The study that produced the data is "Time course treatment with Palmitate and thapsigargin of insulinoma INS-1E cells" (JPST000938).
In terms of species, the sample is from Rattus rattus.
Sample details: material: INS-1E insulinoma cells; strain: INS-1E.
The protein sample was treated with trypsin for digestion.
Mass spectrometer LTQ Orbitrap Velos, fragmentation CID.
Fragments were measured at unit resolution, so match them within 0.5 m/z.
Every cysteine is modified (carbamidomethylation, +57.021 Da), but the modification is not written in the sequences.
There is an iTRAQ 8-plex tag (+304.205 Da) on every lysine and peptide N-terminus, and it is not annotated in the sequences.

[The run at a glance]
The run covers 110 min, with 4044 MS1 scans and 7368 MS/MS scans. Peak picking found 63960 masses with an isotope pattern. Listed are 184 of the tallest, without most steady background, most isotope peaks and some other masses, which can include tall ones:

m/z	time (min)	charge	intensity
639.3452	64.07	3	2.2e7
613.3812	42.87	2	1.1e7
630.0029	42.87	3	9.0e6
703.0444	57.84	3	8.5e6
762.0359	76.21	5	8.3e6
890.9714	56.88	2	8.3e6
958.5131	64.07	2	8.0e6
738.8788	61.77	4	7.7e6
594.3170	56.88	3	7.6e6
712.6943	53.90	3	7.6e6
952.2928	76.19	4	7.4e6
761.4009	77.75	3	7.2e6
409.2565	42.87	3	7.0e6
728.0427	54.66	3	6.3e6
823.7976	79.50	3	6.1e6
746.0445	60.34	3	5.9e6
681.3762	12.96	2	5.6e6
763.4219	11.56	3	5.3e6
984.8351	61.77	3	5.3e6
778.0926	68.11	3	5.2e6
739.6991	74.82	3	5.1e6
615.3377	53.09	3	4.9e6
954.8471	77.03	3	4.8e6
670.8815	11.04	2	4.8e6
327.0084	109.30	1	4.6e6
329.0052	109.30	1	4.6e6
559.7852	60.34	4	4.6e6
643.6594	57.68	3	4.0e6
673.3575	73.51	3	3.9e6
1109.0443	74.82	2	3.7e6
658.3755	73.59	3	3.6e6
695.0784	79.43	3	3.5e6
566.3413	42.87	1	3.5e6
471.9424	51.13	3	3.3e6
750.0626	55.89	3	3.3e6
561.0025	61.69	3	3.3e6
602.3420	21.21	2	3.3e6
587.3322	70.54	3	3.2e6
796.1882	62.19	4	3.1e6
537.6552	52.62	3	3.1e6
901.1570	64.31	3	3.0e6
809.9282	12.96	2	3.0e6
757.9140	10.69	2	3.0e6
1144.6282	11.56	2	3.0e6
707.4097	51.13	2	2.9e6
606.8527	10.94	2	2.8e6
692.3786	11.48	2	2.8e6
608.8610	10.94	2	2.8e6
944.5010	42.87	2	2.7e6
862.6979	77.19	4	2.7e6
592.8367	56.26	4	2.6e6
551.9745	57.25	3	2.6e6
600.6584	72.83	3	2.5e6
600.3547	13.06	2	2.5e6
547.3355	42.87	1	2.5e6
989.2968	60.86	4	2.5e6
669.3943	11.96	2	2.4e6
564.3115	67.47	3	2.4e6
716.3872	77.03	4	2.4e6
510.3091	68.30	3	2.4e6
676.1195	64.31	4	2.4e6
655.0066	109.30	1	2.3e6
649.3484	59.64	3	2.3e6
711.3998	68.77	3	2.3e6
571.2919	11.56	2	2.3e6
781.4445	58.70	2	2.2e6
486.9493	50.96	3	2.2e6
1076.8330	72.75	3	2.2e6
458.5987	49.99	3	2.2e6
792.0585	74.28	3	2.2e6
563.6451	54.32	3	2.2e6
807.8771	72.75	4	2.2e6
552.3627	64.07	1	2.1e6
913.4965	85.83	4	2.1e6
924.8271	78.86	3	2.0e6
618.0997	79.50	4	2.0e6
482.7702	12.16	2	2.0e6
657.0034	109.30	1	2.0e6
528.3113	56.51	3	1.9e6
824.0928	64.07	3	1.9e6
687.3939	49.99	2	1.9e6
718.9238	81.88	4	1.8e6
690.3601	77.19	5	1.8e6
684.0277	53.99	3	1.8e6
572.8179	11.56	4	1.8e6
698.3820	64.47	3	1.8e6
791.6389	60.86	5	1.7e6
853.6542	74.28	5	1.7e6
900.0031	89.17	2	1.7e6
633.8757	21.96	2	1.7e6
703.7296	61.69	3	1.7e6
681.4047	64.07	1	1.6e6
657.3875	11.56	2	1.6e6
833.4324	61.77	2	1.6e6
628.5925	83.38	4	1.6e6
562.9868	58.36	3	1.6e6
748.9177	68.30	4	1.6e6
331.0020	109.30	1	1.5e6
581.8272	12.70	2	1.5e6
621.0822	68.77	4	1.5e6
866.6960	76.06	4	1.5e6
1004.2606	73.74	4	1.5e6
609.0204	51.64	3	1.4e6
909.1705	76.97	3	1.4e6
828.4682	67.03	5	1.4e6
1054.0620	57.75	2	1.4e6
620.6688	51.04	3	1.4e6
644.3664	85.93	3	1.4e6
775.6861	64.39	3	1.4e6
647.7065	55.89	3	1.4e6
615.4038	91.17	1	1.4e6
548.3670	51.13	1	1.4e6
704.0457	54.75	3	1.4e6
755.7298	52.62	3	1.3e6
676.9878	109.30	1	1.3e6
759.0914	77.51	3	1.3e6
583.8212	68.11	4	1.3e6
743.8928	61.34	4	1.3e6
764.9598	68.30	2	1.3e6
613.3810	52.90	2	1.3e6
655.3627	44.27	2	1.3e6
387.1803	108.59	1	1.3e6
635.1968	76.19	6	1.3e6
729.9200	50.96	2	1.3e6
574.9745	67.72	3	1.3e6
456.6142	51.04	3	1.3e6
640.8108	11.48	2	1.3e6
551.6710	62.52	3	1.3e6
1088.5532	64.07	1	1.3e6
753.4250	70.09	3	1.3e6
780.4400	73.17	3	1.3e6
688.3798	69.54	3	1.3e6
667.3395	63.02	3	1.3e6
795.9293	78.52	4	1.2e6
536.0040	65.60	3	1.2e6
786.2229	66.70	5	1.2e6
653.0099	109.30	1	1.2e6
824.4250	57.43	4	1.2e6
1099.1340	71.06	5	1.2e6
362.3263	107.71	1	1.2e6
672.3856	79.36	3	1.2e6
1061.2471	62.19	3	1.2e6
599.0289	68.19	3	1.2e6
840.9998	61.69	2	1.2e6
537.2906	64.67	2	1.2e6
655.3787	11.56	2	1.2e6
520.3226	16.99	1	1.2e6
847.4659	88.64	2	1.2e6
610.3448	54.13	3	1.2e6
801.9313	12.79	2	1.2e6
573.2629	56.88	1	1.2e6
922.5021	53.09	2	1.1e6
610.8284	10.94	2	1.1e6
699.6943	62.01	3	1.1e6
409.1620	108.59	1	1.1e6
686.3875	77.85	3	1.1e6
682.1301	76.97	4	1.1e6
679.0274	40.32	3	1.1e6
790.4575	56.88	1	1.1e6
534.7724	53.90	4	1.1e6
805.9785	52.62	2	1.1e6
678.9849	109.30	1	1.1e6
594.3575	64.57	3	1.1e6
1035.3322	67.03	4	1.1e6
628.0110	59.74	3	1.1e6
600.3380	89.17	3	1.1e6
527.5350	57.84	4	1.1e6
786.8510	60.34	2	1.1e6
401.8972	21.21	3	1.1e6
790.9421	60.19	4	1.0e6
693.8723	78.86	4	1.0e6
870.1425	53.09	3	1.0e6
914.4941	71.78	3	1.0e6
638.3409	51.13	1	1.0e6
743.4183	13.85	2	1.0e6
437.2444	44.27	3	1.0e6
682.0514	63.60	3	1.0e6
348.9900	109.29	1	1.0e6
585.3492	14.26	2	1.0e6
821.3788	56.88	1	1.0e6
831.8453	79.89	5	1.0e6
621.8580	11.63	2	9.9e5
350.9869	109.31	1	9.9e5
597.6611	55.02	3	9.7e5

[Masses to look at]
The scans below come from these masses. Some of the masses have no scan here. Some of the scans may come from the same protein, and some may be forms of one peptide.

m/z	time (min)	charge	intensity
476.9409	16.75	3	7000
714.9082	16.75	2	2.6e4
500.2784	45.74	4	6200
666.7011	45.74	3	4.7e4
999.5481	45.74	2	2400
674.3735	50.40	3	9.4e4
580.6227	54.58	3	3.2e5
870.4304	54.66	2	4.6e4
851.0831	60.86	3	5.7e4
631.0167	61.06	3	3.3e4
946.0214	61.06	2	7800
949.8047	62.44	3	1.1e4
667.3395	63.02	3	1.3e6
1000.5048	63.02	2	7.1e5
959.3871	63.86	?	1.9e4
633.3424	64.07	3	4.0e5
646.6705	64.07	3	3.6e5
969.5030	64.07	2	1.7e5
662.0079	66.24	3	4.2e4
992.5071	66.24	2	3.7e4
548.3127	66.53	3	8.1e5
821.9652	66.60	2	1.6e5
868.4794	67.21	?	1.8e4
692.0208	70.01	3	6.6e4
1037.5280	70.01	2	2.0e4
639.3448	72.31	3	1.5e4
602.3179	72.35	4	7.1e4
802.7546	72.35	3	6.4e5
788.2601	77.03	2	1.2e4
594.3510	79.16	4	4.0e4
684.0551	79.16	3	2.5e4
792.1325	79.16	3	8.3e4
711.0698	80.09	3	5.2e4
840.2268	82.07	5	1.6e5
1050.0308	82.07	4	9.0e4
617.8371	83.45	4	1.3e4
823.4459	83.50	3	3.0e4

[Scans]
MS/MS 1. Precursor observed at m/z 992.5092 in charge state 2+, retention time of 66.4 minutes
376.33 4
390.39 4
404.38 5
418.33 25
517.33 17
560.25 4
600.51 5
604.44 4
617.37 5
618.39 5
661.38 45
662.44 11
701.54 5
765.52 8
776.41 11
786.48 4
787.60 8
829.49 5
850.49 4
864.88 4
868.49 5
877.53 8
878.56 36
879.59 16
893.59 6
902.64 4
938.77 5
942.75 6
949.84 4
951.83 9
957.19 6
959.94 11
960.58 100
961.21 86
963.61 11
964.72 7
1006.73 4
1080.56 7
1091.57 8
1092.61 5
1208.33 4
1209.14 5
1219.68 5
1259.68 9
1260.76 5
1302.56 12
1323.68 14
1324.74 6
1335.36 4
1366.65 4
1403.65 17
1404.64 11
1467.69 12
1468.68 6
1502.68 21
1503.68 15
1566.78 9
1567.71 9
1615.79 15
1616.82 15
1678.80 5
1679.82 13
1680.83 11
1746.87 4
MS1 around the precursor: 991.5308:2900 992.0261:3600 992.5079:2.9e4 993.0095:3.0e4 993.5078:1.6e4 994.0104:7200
Interpreted peaks: 390.39 a1, 418.33 b1, 517.33 b2, 560.25 y5, 600.51 b3-H2O, 618.39 b3, 661.38 y6, 662.44 y6 13C, 765.52 b4, 776.41 y7, 893.59 b5, 1006.73 b6, 1091.57 y9, 1092.61 y9 13C, 1219.68 y10, 1323.68 b8, 1324.74 b8 13C, 1366.65 y11, 1467.69 y12, 1468.68 y12 13C, 1566.78 y13, 1567.71 y13 13C
Rank 1: LVTM(ox)QIW(ox)DTAGQER (90%)
From: Ras-related protein Rab-7a (Rab7a, P09527, Rattus norvegicus)

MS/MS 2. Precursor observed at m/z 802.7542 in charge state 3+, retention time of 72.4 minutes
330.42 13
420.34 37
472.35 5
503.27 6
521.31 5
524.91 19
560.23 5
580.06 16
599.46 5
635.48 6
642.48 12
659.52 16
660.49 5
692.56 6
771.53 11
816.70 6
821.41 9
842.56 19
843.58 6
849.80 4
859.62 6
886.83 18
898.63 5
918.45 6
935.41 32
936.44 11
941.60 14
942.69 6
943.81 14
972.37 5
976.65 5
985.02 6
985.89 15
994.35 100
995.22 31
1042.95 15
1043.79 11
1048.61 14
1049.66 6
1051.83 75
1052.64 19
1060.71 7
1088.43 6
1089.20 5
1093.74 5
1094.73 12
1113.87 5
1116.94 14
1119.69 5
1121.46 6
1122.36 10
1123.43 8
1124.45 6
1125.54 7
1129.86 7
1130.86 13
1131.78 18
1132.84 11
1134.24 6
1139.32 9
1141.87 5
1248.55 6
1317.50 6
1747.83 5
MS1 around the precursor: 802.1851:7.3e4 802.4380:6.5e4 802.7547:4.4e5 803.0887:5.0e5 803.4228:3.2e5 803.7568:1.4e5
Interpreted peaks: 330.42 y6^2, 420.34 b1, 472.35 y4-NH3, 503.27 b2-H2O, 521.31 b2, 524.91 b7^2, 580.06 y11^2, 635.48 b3, 642.48 y6-NH3, 659.52 y6, 660.49 y6 13C, 692.56 b4, 771.53 y7-NH3, 821.41 b5, 842.56 y8-NH3, 843.58 y8-NH3 13C, 859.62 y8, 886.83 y17^2, 918.45 b6-NH3, 935.41 b6, 936.44 b6 13C, 941.60 y9-NH3, 942.69 y9-NH3 13C, 943.81 y18^2, 985.89 y19-NH3^2 or b17-H2O^2, 994.35 y19^2, 1048.61 b7, 1049.66 b7 13C, 1116.94 b19^2, 1119.69 b8, 1248.55 b9, 1747.83 b14
Rank 1: DTNGENIAESLVAEGLASRR (99%)
From: Staphylococcal nuclease domain-containing protein 1 (Snd1, Q66X93, Rattus norvegicus)

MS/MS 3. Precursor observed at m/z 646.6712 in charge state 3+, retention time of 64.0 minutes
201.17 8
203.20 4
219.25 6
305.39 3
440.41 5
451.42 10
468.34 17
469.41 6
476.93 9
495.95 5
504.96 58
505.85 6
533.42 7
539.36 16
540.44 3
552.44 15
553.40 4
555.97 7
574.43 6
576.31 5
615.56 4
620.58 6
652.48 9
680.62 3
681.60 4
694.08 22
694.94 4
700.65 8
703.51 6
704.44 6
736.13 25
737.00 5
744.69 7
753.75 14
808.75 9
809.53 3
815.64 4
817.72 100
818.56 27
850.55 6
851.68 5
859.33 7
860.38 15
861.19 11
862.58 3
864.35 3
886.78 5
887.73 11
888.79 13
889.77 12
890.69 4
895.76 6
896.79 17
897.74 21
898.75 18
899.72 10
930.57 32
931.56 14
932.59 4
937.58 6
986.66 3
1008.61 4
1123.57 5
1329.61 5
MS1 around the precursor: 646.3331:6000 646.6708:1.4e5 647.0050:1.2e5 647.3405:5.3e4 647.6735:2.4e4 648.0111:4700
Interpreted peaks: 440.41 a1, 451.42 y1, 468.34 b1, 495.95 y6-H2O^2, 504.96 y6^2, 539.36 b2, 540.44 b2 13C, 552.44 y2, 652.48 b3, 694.08 b9^2, 700.65 y9^2, 703.51 y3, 736.13 y10^2, 815.64 b4, 850.55 y4, 930.57 b5, 931.56 b5 13C, 937.58 y5, 1008.61 y6, 1123.57 y7
Rank 1: YALYDASFETK with a sodium ion in place of a proton (+21.982 Da); the site is not settled (90%)
From: Destrin (Dstn, Q7M0E3, Rattus norvegicus)

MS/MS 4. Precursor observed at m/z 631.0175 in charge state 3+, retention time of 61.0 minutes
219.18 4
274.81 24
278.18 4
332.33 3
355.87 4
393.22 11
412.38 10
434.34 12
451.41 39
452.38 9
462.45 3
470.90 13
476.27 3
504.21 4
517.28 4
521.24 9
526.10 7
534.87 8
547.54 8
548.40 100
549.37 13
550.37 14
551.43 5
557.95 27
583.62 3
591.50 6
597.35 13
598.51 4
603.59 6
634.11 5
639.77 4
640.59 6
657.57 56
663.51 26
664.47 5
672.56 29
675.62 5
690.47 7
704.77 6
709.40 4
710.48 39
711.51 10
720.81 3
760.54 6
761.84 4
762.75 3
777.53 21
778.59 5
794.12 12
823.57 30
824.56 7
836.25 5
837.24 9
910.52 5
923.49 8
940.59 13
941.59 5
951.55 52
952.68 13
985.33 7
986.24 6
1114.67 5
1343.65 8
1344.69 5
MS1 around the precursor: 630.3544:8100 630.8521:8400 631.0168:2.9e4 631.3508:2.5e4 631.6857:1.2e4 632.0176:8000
Interpreted peaks: 274.81 y2^2, 332.33 y3^2, 412.38 b4^2, 434.34 b1, 451.41 y1, 452.38 y1 13C, 470.90 y5^2, 476.27 b5^2, 534.87 y6^2, 548.40 y2, 549.37 y2 13C, 557.95 b6^2, 591.50 y7^2, 597.35 b2, 598.51 b2 13C, 663.51 y3, 664.47 y3 13C, 672.56 b8^2, 710.48 b3, 711.51 b3 13C, 760.54 y4-NH3, 777.53 y4, 778.59 y4 13C, 823.57 b4, 824.56 b4 13C, 940.59 y5, 941.59 y5 13C, 951.55 b5, 952.68 b5 13C, 1114.67 b6, 1343.65 b8, 1344.69 b8 13C
Rank 1: EYLLQYNDPK (99%)
From: NADH dehydrogenase [ubiquinone] 1 beta subcomplex subunit 4 (Ndufb4, A0A8I5ZPY8, Rattus norvegicus)

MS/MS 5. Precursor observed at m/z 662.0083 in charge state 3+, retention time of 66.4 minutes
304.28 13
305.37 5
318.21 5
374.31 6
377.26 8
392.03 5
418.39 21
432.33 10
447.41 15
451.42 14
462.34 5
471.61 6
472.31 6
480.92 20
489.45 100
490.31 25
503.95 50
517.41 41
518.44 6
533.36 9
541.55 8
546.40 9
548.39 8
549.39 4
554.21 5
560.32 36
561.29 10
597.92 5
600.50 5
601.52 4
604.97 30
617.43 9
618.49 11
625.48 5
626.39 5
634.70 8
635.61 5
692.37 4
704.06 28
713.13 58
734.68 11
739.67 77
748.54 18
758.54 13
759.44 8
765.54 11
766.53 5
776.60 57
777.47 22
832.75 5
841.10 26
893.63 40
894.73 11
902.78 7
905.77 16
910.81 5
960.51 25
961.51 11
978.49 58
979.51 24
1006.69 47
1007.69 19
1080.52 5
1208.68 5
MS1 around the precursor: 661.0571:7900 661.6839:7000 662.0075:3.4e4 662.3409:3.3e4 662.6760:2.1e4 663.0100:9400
The same neutral mass as scan 1, at another charge and at about the same time. The peaks in common include that scan's b1, b2, b3, b4, b5, b6 and y5.
Interpreted peaks: 304.28 y2, 418.39 b1, 432.33 y3, 447.41 b5^2, 472.31 y4-NH3, 480.92 y8-H2O^2, 489.45 a2 or y4, 503.95 b6^2, 517.41 b2, 518.44 b2 13C, 546.40 y9^2, 560.32 y5, 561.29 y5 13C, 600.50 b3-H2O, 604.97 b7^2, 618.49 b3, 704.06 b9-H2O^2, 713.13 b9^2, 734.68 y12^2, 739.67 b10-H2O^2, 748.54 b10^2, 765.54 b4, 766.53 b4 13C, 776.60 y7 or b11^2, 841.10 b12^2, 893.63 b5, 894.73 b5 13C, 905.77 b13^2, 960.51 y8-H2O, 961.51 y8-H2O 13C, 978.49 y8, 979.51 y8 13C, 1006.69 b6, 1007.69 b6 13C, 1208.68 b7
Rank 1: LVTM(ox)QIW(ox)DTAGQER (90%)
From: Ras-related protein Rab-7a (Rab7a, P09527, Rattus norvegicus)

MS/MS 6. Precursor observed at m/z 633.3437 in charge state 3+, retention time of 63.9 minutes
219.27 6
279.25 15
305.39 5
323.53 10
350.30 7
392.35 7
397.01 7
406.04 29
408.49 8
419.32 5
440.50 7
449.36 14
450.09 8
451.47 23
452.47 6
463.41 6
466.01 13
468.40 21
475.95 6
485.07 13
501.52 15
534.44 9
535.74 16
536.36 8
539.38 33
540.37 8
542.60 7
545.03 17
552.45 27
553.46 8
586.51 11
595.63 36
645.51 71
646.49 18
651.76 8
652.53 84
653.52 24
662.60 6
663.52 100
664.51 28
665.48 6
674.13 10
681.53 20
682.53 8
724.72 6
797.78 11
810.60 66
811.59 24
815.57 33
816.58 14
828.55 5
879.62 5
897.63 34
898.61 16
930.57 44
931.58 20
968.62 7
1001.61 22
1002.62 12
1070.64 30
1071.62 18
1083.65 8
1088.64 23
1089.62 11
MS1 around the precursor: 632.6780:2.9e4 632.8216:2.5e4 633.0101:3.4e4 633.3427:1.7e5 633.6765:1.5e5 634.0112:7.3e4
Interpreted peaks: -
Rank 1: none found

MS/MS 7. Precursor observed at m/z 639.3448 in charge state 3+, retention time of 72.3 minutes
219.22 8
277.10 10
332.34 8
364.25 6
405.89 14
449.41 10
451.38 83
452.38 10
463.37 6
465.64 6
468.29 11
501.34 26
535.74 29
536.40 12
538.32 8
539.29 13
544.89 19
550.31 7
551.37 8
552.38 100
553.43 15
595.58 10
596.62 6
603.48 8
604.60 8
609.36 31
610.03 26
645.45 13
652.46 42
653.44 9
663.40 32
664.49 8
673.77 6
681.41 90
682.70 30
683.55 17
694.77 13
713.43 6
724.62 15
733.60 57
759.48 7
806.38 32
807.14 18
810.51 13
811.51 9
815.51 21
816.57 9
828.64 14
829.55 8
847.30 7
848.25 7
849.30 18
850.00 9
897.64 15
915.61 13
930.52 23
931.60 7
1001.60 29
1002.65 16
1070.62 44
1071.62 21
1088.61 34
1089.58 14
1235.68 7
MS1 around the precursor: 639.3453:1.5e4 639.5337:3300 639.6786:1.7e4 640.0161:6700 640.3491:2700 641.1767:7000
Against scan 3, the neutral mass is about 21.98 Da lighter. Shared peaks include that scan's b1, b2, b3, b4, b5, y1 and y2. Shifted by that mass, divided by the ion's charge: scan 3's b9^2 to 682.70, y3 to 681.41, y4 to 828.64, y5 to 915.61.
Interpreted peaks: 449.41 y5-H2O^2, 451.38 y1, 452.38 y1 13C, 468.29 b1, 501.34 b6^2, 539.29 b2, 544.89 b7^2, 551.37 y7^2, 552.38 y2, 553.43 y2 13C, 609.36 b8-H2O^2, 652.46 b3, 653.44 b3 13C, 663.40 y3-H2O, 681.41 y3, 682.70 b9^2, 733.60 b10^2, 810.51 y4-H2O, 815.51 b4, 816.57 b4 13C, 828.64 y4, 829.55 y4 13C, 915.61 y5, 930.52 b5, 931.60 b5 13C, 1001.60 b6, 1002.65 b6 13C, 1070.62 b7-H2O, 1071.62 b7-H2O 13C, 1088.61 b7, 1089.58 b7 13C, 1235.68 b8
Rank 1: YALYDASFETK (99%)
From: Destrin (Dstn, Q7M0E3, Rattus norvegicus)

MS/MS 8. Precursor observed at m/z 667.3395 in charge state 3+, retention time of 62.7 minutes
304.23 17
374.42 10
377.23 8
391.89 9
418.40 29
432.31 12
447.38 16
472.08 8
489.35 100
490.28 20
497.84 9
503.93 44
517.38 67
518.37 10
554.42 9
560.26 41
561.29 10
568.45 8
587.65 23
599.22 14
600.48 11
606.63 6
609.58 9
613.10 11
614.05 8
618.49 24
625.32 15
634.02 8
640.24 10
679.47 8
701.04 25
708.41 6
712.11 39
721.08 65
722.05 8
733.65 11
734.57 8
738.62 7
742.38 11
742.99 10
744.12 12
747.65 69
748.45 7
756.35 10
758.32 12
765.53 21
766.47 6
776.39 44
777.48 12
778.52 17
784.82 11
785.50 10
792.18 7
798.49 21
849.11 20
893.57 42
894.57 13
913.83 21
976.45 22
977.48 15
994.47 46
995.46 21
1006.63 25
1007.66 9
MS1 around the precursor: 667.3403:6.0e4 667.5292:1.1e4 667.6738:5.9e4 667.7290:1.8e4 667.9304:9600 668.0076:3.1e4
Compared with scan 1, the neutral mass is about 15.99 Da heavier. The peaks in common include that scan's b1, b2, b4, b5, b6, y5 and y7.
Interpreted peaks: 304.23 y2, 418.40 b1, 432.31 y3, 489.35 y4, 490.28 y4 13C, 497.84 y8^2, 503.93 b6^2, 517.38 b2, 518.37 b2 13C, 554.42 y9^2, 560.26 y5, 561.29 y5 13C, 600.48 b3-H2O, 613.10 b7^2, 618.49 b3 or y10^2, 712.11 b9-H2O^2, 721.08 b9^2, 742.38 y12^2, 747.65 b10-H2O^2, 765.53 b4, 766.47 b4 13C, 776.39 y7, 777.48 y7 13C, 792.18 y13^2, 849.11 b12^2, 893.57 b5, 894.57 b5 13C, 994.47 y8, 995.46 y8 13C, 1006.63 b6, 1007.66 b6 13C
Rank 1: LVTM(ox)QIW(diox)DTAGQER (90%)
From: Ras-related protein Rab-7a (Rab7a, P09527, Rattus norvegicus)

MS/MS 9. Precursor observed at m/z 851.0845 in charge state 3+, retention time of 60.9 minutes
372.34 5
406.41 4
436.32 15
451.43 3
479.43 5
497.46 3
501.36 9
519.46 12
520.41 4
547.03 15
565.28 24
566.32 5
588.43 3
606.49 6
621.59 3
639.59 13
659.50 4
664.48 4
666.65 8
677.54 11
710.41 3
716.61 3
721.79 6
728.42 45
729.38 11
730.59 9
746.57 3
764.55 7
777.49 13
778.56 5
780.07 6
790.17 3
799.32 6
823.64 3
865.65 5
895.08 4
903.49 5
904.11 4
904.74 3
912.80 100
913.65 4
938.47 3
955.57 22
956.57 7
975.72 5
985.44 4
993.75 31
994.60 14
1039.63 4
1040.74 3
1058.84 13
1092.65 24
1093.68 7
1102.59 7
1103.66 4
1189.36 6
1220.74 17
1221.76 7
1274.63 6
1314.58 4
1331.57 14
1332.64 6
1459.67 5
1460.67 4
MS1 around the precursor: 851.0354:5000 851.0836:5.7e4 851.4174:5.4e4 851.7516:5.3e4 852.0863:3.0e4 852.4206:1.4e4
Interpreted peaks: 406.41 b1, 436.32 y3, 501.36 b2-H2O, 519.46 b2, 520.41 b2 13C, 547.03 b8^2, 565.28 y4, 566.32 y4 13C, 588.43 b3-H2O, 606.49 b3, 639.59 b10^2, 666.65 y11^2, 677.54 b4, 710.41 y5-H2O, 716.61 b12-H2O^2, 728.42 y5, 729.38 y5 13C, 746.57 b5-H2O, 764.55 b5, 780.07 y13^2, 865.65 b6, 912.80 b15^2, 955.57 y7, 956.57 y7 13C, 975.72 b7-H2O, 993.75 b7, 994.60 b7 13C, 1058.84 b17^2, 1092.65 b8, 1093.68 b8 13C, 1102.59 y8, 1103.66 y8 13C, 1189.36 b19^2, 1220.74 b9, 1221.76 b9 13C, 1274.63 y10, 1331.57 y11, 1332.64 y11 13C, 1459.67 y12, 1460.67 y12 13C
Rank 1: TISASTQVQGGDFNLYENM(ox)R (99%)
From: Dihydropyrimidinase-related protein 5 (Dpysl5, Q9JHU0, Rattus norvegicus)

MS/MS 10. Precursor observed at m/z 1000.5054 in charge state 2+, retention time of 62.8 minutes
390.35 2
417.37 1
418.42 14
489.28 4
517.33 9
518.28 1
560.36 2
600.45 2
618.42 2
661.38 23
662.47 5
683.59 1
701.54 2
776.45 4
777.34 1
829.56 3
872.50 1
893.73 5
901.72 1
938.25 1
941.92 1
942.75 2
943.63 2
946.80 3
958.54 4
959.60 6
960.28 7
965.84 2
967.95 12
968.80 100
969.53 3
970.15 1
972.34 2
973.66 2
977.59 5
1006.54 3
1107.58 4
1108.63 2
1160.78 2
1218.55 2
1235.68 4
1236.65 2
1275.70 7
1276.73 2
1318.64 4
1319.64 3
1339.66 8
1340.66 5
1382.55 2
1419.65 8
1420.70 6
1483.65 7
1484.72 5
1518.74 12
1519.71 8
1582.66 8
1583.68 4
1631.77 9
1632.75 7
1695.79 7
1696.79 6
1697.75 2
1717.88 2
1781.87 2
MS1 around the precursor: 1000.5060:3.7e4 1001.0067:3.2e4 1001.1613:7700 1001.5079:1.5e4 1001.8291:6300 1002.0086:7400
The same neutral mass as scan 8, at another charge and at about the same time. Recurring here: that scan's b1, b2, b6, y5 and y7.
Interpreted peaks: 418.42 b1, 517.33 b2, 518.28 b2 13C, 560.36 y5, 618.42 b3, 661.38 y6, 662.47 y6 13C, 776.45 y7, 777.34 y7 13C, 1006.54 b6, 1107.58 y9, 1108.63 y9 13C, 1218.55 y10-NH3, 1235.68 y10, 1236.65 y10 13C, 1339.66 b8, 1340.66 b8 13C, 1483.65 y12, 1484.72 y12 13C, 1582.66 y13, 1583.68 y13 13C
Rank 1: LVTM(ox)QIW(diox)DTAGQER (90%)
From: Ras-related protein Rab-7a (Rab7a, P09527, Rattus norvegicus)

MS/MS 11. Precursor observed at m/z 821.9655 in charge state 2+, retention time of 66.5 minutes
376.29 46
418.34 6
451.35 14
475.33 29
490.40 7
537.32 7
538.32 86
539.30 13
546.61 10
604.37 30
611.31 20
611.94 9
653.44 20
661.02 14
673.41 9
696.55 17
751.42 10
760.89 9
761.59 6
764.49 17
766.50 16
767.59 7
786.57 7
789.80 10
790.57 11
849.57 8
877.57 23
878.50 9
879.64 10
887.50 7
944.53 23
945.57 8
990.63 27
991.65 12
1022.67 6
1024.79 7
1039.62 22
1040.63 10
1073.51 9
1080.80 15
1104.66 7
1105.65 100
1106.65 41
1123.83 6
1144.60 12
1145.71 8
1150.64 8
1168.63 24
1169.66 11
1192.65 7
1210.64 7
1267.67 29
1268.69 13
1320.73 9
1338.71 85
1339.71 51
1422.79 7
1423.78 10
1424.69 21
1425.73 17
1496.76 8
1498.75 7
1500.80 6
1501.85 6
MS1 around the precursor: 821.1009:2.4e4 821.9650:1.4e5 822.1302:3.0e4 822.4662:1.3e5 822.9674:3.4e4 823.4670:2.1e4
Interpreted peaks: 376.29 b1, 451.35 y1, 475.33 b2, 538.32 y2, 539.30 y2 13C, 604.37 b3, 653.44 y3, 764.49 b4, 766.50 y4, 767.59 y4 13C, 877.57 b5, 878.50 b5 13C, 879.64 y5, 990.63 b6, 991.65 b6 13C, 1022.67 y6-NH3, 1039.62 y6, 1040.63 y6 13C, 1105.65 b7, 1106.65 b7 13C, 1150.64 y7-H2O, 1168.63 y7, 1169.66 y7 13C, 1192.65 b8, 1267.67 y8, 1268.69 y8 13C
Rank 1: AVECLLDSK (99%)
From: Translocation protein SEC62 (Sec62, Q7TP42, Rattus norvegicus)

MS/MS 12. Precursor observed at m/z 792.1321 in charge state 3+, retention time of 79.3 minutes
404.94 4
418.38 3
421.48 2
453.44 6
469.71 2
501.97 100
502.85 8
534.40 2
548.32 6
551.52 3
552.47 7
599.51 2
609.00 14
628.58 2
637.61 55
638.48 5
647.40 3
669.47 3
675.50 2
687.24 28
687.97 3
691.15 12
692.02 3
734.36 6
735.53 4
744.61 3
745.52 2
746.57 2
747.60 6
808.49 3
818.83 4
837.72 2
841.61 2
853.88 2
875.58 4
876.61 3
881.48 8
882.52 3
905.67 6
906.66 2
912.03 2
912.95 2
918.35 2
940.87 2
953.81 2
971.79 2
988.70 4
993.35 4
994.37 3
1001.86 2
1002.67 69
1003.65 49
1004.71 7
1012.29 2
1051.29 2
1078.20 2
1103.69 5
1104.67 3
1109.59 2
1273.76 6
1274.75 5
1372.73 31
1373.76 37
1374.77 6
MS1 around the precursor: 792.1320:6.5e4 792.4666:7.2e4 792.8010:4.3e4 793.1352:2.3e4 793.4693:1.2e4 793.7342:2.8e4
Interpreted peaks: 418.38 b1, 501.97 y6^2, 534.40 a3, 552.47 b8^2, 609.00 b9^2, 637.61 b10^2, 675.50 b4, 687.24 b11^2, 808.49 y4, 875.58 b6, 905.67 y5, 906.66 y5 13C, 988.70 b7, 1002.67 y6, 1003.65 y6 13C, 1103.69 b8, 1104.67 b8 13C, 1273.76 b10, 1274.75 b10 13C, 1372.73 b11
Rank 1: LGSIAEIDLGVPPPIM(ox)K (99%)
From: Arsenite-resistance protein 2 (Srrt, A0A8I6AM26, Rattus norvegicus)

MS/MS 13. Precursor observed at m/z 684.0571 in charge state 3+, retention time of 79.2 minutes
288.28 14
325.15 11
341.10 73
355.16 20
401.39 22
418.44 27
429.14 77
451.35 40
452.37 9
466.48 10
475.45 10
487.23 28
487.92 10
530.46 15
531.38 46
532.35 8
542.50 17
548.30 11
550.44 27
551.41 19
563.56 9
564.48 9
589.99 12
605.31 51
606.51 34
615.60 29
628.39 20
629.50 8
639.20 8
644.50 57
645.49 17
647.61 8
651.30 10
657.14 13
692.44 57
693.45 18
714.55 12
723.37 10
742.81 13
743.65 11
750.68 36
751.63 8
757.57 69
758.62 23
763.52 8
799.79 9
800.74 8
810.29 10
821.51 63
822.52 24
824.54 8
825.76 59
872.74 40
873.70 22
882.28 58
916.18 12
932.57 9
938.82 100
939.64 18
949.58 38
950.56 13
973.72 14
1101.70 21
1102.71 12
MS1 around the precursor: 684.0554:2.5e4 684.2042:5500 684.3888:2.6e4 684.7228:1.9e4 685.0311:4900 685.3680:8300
Interpreted peaks: 288.28 y2, 401.39 y3, 418.44 b1, 466.48 y8-H2O^2, 475.45 y8^2, 530.46 y9-H2O^2 or y4-H2O, 531.38 b2, 532.35 b2 13C, 542.50 b7-H2O^2, 548.30 y4, 589.99 y10^2, 605.31 y5, 615.60 b8^2, 644.50 b3, 645.49 b3 13C, 647.61 y11^2, 692.44 y6, 693.45 y6 13C, 714.55 b10-H2O^2, 723.37 b10^2, 757.57 b4, 758.62 b4 13C, 821.51 y7, 822.52 y7 13C, 825.76 b12^2, 872.74 b5, 873.70 b5 13C, 882.28 b13^2, 938.82 b14^2, 949.58 y8, 950.56 y8 13C, 973.72 b6, 1101.70 b7, 1102.71 b7 13C
Rank 1: LLLLDTQQESGM(ox)LLR (99%)
From: Pre-rRNA-processing protein TSR1 homolog (Tsr1, D3ZEM8, Rattus norvegicus)

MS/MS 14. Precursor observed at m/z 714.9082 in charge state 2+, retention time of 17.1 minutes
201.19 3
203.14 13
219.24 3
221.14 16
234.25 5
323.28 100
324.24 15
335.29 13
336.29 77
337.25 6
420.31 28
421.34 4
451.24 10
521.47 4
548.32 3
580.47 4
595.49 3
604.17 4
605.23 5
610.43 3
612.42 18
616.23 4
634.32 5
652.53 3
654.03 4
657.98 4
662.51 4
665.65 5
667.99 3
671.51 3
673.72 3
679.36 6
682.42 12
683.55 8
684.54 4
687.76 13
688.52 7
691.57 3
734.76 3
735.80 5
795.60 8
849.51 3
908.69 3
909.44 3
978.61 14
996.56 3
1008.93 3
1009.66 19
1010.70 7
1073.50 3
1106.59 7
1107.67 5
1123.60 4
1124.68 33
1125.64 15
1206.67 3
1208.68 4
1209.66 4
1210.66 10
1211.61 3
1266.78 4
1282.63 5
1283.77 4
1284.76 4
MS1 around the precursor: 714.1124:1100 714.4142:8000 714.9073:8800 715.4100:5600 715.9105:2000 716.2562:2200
Interpreted peaks: 420.31 b1, 421.34 b1 13C, 451.24 y1, 521.47 b2, 580.47 y2, 634.32 b3, 795.60 y4, 849.51 b5, 908.69 y5, 978.61 b6, 1009.66 y6, 1010.70 y6 13C
Rank 1: DTLTNEK (90%)
From: Calcyclin-binding protein (Cacybp, Q6AYK6, Rattus norvegicus)

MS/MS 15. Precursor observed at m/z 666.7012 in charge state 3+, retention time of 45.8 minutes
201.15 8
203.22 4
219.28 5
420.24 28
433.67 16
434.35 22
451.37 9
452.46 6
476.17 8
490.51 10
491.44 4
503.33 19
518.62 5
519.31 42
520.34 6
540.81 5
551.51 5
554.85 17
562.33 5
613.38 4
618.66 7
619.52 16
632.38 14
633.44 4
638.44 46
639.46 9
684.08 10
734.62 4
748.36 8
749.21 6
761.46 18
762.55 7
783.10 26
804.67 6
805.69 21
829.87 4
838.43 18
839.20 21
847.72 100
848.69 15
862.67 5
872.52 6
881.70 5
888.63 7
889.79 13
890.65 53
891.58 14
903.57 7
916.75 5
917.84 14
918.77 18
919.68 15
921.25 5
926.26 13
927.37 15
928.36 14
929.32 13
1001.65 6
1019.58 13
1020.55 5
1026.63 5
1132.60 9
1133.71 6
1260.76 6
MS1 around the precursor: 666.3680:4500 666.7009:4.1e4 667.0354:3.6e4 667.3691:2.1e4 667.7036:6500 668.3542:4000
Interpreted peaks: 434.35 b1, 490.51 b3^2, 503.33 y4, 554.85 b4^2, 619.52 b5^2, 632.38 y5, 633.44 y5 13C, 684.08 b6^2, 748.36 b7^2, 761.46 y6, 762.55 y6 13C, 783.10 y10^2, 805.69 b8^2, 872.52 y7-H2O, 890.65 y7, 891.58 y7 13C, 903.57 b10-H2O^2, 1019.58 y8, 1020.55 y8 13C, 1132.60 y9, 1133.71 y9 13C
Rank 1: EKLEEEENLTR (99%)
From: Leucine zipper protein 1 (Luzp1, Q9ESV1, Rattus norvegicus)

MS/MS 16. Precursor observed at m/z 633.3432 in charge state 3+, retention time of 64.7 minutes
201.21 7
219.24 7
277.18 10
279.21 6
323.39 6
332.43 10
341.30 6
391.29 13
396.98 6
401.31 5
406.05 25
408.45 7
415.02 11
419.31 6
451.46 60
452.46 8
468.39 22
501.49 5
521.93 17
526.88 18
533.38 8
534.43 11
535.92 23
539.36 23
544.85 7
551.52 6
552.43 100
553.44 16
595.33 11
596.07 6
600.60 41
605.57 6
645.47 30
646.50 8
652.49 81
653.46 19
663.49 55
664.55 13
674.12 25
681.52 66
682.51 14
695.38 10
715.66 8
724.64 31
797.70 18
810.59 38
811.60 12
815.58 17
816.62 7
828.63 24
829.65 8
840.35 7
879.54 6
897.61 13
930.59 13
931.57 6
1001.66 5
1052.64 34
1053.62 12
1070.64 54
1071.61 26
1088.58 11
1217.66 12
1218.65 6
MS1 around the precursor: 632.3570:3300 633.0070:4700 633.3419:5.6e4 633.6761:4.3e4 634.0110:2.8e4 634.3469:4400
Against scan 7, this peptide measures about 18.00 Da lighter. Recurring here: scan 7's b4, b5, b6, b6^2, y1, y2, y3 and y4. Moved by the same mass, divided by the ion's charge: that scan's b7 to 1070.64, b7^2 to 535.92, b8 to 1217.66, b9^2 to 674.12, b10^2 to 724.64.
Interpreted peaks: 341.30 y3^2, 415.02 y4^2, 451.46 y1, 452.46 y1 13C, 468.39 b1, 501.49 b6^2, 526.88 b7-H2O^2, 533.38 y7-H2O^2, 534.43 y2-H2O, 535.92 b7^2, 539.36 b2, 552.43 y2, 553.44 y2 13C, 600.60 b8-H2O^2, 652.49 b3, 653.46 b3 13C, 663.49 y3-H2O, 664.55 y3-H2O 13C, 674.12 b9^2, 681.52 y3, 682.51 y3 13C, 724.64 b10^2, 810.59 y4-H2O, 811.60 y4-H2O 13C, 815.58 b4, 816.62 b4 13C, 828.63 y4, 829.65 y4 13C, 879.54 y5-H2O, 897.61 y5, 930.59 b5, 931.57 b5 13C, 1001.66 b6, 1052.64 b7-H2O, 1053.62 b7-H2O 13C, 1070.64 b7, 1071.61 b7 13C, 1217.66 b8, 1218.65 b8 13C
Rank 1: YALYDAS(-h2o)FETK (75%); or YALYDASFE(-h2o)TK (15%)
The peaks do not settle the modification site.
From: Destrin (Dstn, Q7M0E3, Rattus norvegicus)

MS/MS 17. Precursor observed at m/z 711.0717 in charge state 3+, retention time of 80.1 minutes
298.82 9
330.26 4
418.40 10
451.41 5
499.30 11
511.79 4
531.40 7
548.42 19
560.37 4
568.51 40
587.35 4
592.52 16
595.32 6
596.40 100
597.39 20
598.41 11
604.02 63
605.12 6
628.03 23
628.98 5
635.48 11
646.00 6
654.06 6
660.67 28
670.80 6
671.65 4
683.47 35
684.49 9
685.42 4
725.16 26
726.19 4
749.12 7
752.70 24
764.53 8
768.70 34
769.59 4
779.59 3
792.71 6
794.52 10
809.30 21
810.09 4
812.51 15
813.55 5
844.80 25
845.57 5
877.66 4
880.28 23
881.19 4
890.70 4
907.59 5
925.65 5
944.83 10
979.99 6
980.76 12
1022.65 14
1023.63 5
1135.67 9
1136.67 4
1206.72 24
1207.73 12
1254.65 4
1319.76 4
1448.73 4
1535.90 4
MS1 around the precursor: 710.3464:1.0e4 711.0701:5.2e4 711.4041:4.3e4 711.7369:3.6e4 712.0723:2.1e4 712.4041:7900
Interpreted peaks: 298.82 b3^2, 451.41 y1, 568.51 a3, 595.32 y3, 596.40 b3, 597.39 b3 13C, 660.67 y10^2, 683.47 b4, 684.49 b4 13C, 725.16 y11^2, 768.70 y12^2, 794.52 b5-H2O, 812.51 b5, 813.55 b5 13C, 1135.67 b8-NH3, 1136.67 b8-NH3 13C, 1448.73 y11, 1535.90 y12
Rank 1: HPGSEARLSPTVGSK (90%)
From: RCG52134 (rCG_52134, A6K6B6, Rattus norvegicus)

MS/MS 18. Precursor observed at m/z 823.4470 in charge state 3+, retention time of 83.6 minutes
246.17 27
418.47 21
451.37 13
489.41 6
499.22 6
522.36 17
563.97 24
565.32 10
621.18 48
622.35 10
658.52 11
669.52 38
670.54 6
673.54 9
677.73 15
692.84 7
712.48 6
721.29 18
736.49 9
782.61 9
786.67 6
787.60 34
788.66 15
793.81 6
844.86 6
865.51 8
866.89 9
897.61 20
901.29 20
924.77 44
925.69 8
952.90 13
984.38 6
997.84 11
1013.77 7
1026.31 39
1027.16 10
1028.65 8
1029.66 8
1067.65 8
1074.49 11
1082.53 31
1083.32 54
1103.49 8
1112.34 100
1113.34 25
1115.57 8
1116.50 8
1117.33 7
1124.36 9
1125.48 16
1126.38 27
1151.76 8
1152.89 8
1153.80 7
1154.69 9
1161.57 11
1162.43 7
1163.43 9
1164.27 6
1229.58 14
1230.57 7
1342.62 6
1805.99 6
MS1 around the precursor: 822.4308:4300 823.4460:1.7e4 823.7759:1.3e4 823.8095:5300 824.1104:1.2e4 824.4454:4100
Interpreted peaks: 246.17 y2, 418.47 b1, 499.22 b3^2, 563.97 b4^2, 565.32 b2, 621.18 y5, 622.35 y5 13C, 677.73 b6^2, 721.29 b7^2, 736.49 y6 or y12^2, 865.51 y7, 866.89 b9^2, 924.77 b10^2, 952.90 y13^2, 997.84 b3 or b11^2, 1026.31 y14^2, 1028.65 y8, 1103.49 b13-H2O^2 or b13-NH3^2, 1112.34 b13^2, 1115.57 y9, 1229.58 y10, 1230.57 y10 13C, 1342.62 y11
Rank 1: IFKELNSYEDFLDAR (99%)
From: Leucyl-cystinyl aminopeptidase (Lnpep, P97629, Rattus norvegicus)

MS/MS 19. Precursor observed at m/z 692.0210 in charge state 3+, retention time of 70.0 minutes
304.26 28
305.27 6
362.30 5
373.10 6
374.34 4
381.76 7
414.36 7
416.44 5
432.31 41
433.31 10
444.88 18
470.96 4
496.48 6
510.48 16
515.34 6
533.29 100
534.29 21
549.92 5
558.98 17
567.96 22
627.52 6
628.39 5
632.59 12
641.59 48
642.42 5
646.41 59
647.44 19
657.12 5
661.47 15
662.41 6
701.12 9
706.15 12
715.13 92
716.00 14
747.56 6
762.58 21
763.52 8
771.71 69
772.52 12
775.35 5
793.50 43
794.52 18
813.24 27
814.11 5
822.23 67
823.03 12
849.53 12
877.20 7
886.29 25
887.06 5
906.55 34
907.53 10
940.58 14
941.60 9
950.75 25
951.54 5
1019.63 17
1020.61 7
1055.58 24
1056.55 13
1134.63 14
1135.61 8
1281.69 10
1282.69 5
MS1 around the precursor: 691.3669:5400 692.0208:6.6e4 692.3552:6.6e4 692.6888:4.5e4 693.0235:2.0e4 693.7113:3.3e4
Interpreted peaks: 304.26 y2, 362.30 b1, 414.36 y3-H2O, 432.31 y3, 433.31 y3 13C, 470.96 y7^2, 510.48 b8^2, 533.29 y4 or b3, 558.98 b9-H2O^2, 567.96 b9^2, 632.59 b10-H2O^2, 641.59 b10^2, 646.41 y5, 647.44 y5 13C, 657.12 y11^2, 661.47 b4, 662.41 b4 13C, 706.15 b11-H2O^2, 715.13 b11^2, 771.71 y13^2 or b12^2, 793.50 y6, 794.52 y6 13C, 813.24 b13-H2O^2, 822.23 b13^2, 849.53 b6, 877.20 b14-H2O^2, 886.29 b14^2, 906.55 b7, 907.53 b7 13C, 940.58 y7, 941.60 y7 13C, 950.75 b15^2, 1019.63 b8, 1020.61 b8 13C, 1055.58 y8, 1056.55 y8 13C, 1134.63 b9, 1135.61 b9 13C, 1281.69 b10, 1282.69 b10 13C
Rank 1: GGNQTSGIDFFITQER (99%)
From: Nonsense-mediated mRNA decay factor SMG9 (Smg9, Q5PQS6, Rattus norvegicus)

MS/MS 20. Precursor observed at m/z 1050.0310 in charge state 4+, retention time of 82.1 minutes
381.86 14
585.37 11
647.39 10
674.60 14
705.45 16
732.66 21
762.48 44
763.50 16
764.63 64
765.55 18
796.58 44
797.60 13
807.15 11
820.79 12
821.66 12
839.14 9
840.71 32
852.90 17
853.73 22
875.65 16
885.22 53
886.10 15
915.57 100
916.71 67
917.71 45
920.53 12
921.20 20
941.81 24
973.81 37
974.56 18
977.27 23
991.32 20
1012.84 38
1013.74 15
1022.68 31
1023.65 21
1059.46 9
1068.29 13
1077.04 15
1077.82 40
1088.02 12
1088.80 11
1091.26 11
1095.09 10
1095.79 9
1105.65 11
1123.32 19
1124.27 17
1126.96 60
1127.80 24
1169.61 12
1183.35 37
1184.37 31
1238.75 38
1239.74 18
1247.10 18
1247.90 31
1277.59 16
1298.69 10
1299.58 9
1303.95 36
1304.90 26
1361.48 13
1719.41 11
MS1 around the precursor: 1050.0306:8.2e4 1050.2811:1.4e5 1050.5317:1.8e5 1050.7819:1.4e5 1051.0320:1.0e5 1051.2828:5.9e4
Interpreted peaks: 381.86 b4^2, 585.37 b7^2, 647.39 b3, 674.60 y9^2, 705.45 y6, 762.48 b4, 763.50 b4 13C, 796.58 b10^2, 840.71 y12^2, 852.90 b11^2, 875.65 b5, 915.57 y8, 916.71 y8 13C, 920.53 y13^2, 973.81 b13^2, 977.27 y14^2, 1012.84 y15^2, 1022.68 b6, 1023.65 b6 13C, 1059.46 y24^3, 1068.29 y16-H2O^2, 1077.04 y16^2, 1095.09 b22^3, 1123.32 b16^2, 1126.96 y17^2, 1169.61 b7, 1183.35 y18^2, 1247.10 y19^2, 1303.95 y20^2, 1361.48 y21^2
Rank 1: RGEDLFM(ox)CM(ox)DIQLVEALCGFQKPISTLDNR (99%)
From: DnaJ homolog subfamily A member 1 (Dnaja1, P63036, Rattus norvegicus)

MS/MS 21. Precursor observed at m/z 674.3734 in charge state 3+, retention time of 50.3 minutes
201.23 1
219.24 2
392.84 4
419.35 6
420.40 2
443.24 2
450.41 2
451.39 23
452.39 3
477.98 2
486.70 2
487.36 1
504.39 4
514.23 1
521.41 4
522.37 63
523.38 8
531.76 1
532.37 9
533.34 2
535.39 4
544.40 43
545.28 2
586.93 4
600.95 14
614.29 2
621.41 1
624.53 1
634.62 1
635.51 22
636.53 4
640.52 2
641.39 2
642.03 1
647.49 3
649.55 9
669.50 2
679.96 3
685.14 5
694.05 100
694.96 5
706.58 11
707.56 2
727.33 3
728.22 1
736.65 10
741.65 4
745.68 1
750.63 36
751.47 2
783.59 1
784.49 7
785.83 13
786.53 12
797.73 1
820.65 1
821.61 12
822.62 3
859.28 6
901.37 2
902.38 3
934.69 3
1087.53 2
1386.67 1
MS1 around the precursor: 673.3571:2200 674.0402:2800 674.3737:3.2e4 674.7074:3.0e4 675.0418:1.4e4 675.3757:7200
Interpreted peaks: 392.84 b4^2, 419.35 b1, 420.40 b1 13C, 443.24 b5^2, 451.39 y1, 452.39 y1 13C, 522.37 y2, 523.38 y2 13C, 532.37 b2, 533.34 b2 13C, 544.40 b7^2, 600.95 b8^2, 635.51 y3, 636.53 y3 13C, 641.39 a3, 649.55 b9-H2O^2, 669.50 b3, 685.14 b10-H2O^2, 694.05 b10^2, 706.58 y4, 707.56 y4 13C, 736.65 y11-H2O^2, 741.65 b11-H2O^2, 750.63 b11^2, 784.49 b4, 785.83 b12^2, 821.61 y5, 822.62 y5 13C, 934.69 y6
Rank 1: NIHDTSDLDAIAK (99%)
From: Family with sequence similarity 120 member A (Fam120a, D4AB03, Rattus norvegicus)

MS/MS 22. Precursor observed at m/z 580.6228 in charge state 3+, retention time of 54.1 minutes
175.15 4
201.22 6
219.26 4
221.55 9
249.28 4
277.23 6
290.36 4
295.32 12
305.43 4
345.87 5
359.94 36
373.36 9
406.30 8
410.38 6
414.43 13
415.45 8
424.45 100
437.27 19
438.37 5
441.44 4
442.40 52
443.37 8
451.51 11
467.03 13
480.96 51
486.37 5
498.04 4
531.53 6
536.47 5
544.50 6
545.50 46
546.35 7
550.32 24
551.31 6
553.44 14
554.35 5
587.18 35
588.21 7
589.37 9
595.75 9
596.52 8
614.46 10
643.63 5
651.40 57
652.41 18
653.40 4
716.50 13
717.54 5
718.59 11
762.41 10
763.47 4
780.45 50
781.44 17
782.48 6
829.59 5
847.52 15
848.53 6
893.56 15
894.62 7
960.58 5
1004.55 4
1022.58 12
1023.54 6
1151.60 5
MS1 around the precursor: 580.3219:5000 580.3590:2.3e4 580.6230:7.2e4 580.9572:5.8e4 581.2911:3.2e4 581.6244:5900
Interpreted peaks: 175.15 y1, 219.26 y3^2, 290.36 y2, 295.32 b2^2, 359.94 b3^2, 414.43 a1, 424.45 b4^2, 437.27 y3, 442.40 b1, 443.37 b1 13C, 480.96 b5^2, 536.47 b6-H2O^2, 545.50 b6^2, 550.32 y4, 551.31 y4 13C, 589.37 b2, 595.75 b7^2, 651.40 y5, 718.59 b3, 762.41 y6-H2O, 763.47 y6-H2O 13C, 780.45 y6, 781.44 y6 13C, 829.59 b4-H2O, 847.52 b4, 848.53 b4 13C, 893.56 y7, 894.62 y7 13C, 960.58 b5, 1004.55 y8-H2O, 1022.58 y8, 1023.54 y8 13C, 1151.60 y9
Rank 1: HFEELETIM(ox)DR (99%)
From: SWI/SNF related, matrix associated, actin dependent regulator of chromatin, subfamily c, member 2 (Smarcc2, D4A510, Rattus norvegicus)

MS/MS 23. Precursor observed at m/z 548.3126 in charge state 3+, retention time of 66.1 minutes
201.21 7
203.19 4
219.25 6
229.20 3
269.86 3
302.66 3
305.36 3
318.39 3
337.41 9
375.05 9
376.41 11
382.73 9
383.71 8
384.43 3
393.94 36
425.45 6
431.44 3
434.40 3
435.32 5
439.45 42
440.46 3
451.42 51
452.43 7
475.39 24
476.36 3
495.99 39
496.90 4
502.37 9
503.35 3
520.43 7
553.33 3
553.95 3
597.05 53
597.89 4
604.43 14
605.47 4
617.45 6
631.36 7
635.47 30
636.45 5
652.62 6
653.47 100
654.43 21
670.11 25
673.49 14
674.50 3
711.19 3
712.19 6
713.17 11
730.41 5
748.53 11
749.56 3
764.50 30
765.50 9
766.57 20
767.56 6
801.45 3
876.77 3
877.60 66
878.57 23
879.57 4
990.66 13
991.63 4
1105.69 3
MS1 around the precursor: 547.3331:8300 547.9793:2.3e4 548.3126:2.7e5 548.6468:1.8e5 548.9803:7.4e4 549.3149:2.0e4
Same neutral mass as scan 11, in a different charge state and at about the same time. Shared peaks include scan 11's b3, b4, b5, b6, b7, y1, y3 and y4.
Interpreted peaks: 269.86 y2^2, 375.05 y4-H2O^2, 376.41 b1, 382.73 b4^2, 434.40 y1-NH3, 439.45 b5^2, 451.42 y1, 452.43 y1 13C, 475.39 b2, 476.36 b2 13C, 495.99 b6^2, 597.05 b8^2, 604.43 b3, 605.47 b3 13C, 635.47 y3-H2O, 653.47 y3, 654.43 y3 13C, 748.53 y4-H2O, 764.50 b4, 765.50 b4 13C, 766.57 y4, 767.56 y4 13C, 877.60 b5, 878.57 b5 13C, 990.66 b6, 991.63 b6 13C, 1105.69 b7
Rank 1: AVECLLDSK (99%)
From: Translocation protein SEC62 (Sec62, Q7TP42, Rattus norvegicus)

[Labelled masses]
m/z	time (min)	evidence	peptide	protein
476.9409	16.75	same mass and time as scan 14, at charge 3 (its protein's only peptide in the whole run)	DTLTNEK	Cacybp (rests on one peptide)
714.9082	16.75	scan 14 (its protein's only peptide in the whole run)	DTLTNEK	Cacybp (rests on one peptide)
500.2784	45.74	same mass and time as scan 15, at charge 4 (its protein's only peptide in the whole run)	EKLEEEENLTR	Luzp1 (rests on one peptide)
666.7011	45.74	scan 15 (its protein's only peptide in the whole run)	EKLEEEENLTR	Luzp1 (rests on one peptide)
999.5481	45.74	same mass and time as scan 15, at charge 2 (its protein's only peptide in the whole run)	EKLEEEENLTR	Luzp1 (rests on one peptide)
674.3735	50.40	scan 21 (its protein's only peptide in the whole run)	NIHDTSDLDAIAK	Fam120a (rests on one peptide)
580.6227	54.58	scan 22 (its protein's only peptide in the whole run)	HFEELETIM(ox)DR	Smarcc2 (rests on one peptide)
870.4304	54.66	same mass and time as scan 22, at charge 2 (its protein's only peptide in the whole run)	HFEELETIM(ox)DR	Smarcc2 (rests on one peptide)
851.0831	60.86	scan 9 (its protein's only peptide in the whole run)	TISASTQVQGGDFNLYENM(ox)R	Dpysl5 (rests on one peptide)
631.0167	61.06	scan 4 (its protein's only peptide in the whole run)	EYLLQYNDPK	Ndufb4 (rests on one peptide)
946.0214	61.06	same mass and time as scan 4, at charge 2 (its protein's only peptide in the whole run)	EYLLQYNDPK	Ndufb4 (rests on one peptide)
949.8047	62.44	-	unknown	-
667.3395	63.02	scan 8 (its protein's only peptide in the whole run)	LVTM(ox)QIW(diox)DTAGQER	Rab7a (rests on one peptide)
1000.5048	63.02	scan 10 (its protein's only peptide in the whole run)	LVTM(ox)QIW(diox)DTAGQER	Rab7a (rests on one peptide)
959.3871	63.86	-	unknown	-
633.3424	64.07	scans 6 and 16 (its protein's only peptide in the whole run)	YALYDAS(-h2o)FETK (site uncertain)	Dstn (rests on one peptide)
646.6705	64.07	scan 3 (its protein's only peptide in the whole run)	YALYDASFETK plus a sodium ion in place of a proton (+21.982 Da), site not determined	Dstn (rests on one peptide)
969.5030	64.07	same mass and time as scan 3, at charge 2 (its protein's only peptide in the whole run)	YALYDASFETK + a sodium ion in place of a proton (+21.982 Da) (site open)	Dstn (rests on one peptide)
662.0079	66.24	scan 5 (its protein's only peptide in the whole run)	LVTM(ox)QIW(ox)DTAGQER	Rab7a (rests on one peptide)
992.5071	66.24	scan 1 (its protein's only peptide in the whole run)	LVTM(ox)QIW(ox)DTAGQER	Rab7a (rests on one peptide)
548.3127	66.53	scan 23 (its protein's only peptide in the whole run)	AVECLLDSK	Sec62 (rests on one peptide)
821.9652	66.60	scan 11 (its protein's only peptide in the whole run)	AVECLLDSK	Sec62 (rests on one peptide)
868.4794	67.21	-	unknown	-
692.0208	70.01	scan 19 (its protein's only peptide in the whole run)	GGNQTSGIDFFITQER	Smg9 (rests on one peptide)
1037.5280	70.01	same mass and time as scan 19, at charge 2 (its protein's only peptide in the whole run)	GGNQTSGIDFFITQER	Smg9 (rests on one peptide)
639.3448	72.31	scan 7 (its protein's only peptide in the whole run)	YALYDASFETK	Dstn (rests on one peptide)
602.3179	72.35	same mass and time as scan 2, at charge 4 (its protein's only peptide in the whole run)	DTNGENIAESLVAEGLASRR	Snd1 (rests on one peptide)
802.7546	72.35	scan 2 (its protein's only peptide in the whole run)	DTNGENIAESLVAEGLASRR	Snd1 (rests on one peptide)
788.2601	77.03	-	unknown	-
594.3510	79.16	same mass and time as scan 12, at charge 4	LGSIAEIDLGVPPPIM(ox)K	Srrt
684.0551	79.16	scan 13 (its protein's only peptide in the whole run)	LLLLDTQQESGM(ox)LLR	Tsr1 (rests on one peptide)
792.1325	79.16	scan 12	LGSIAEIDLGVPPPIM(ox)K	Srrt
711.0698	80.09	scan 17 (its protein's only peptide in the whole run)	HPGSEARLSPTVGSK	RCG52134 (A6K6B6) (rests on one peptide)
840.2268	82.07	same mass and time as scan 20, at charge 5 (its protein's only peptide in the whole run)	RGEDLFM(ox)CM(ox)DIQLVEALCGFQKPISTLDNR	Dnaja1 (rests on one peptide)
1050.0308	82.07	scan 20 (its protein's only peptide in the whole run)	RGEDLFM(ox)CM(ox)DIQLVEALCGFQKPISTLDNR	Dnaja1 (rests on one peptide)
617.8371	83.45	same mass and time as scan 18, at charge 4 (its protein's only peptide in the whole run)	IFKELNSYEDFLDAR	Lnpep (rests on one peptide)
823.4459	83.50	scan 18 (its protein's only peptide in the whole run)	IFKELNSYEDFLDAR	Lnpep (rests on one peptide)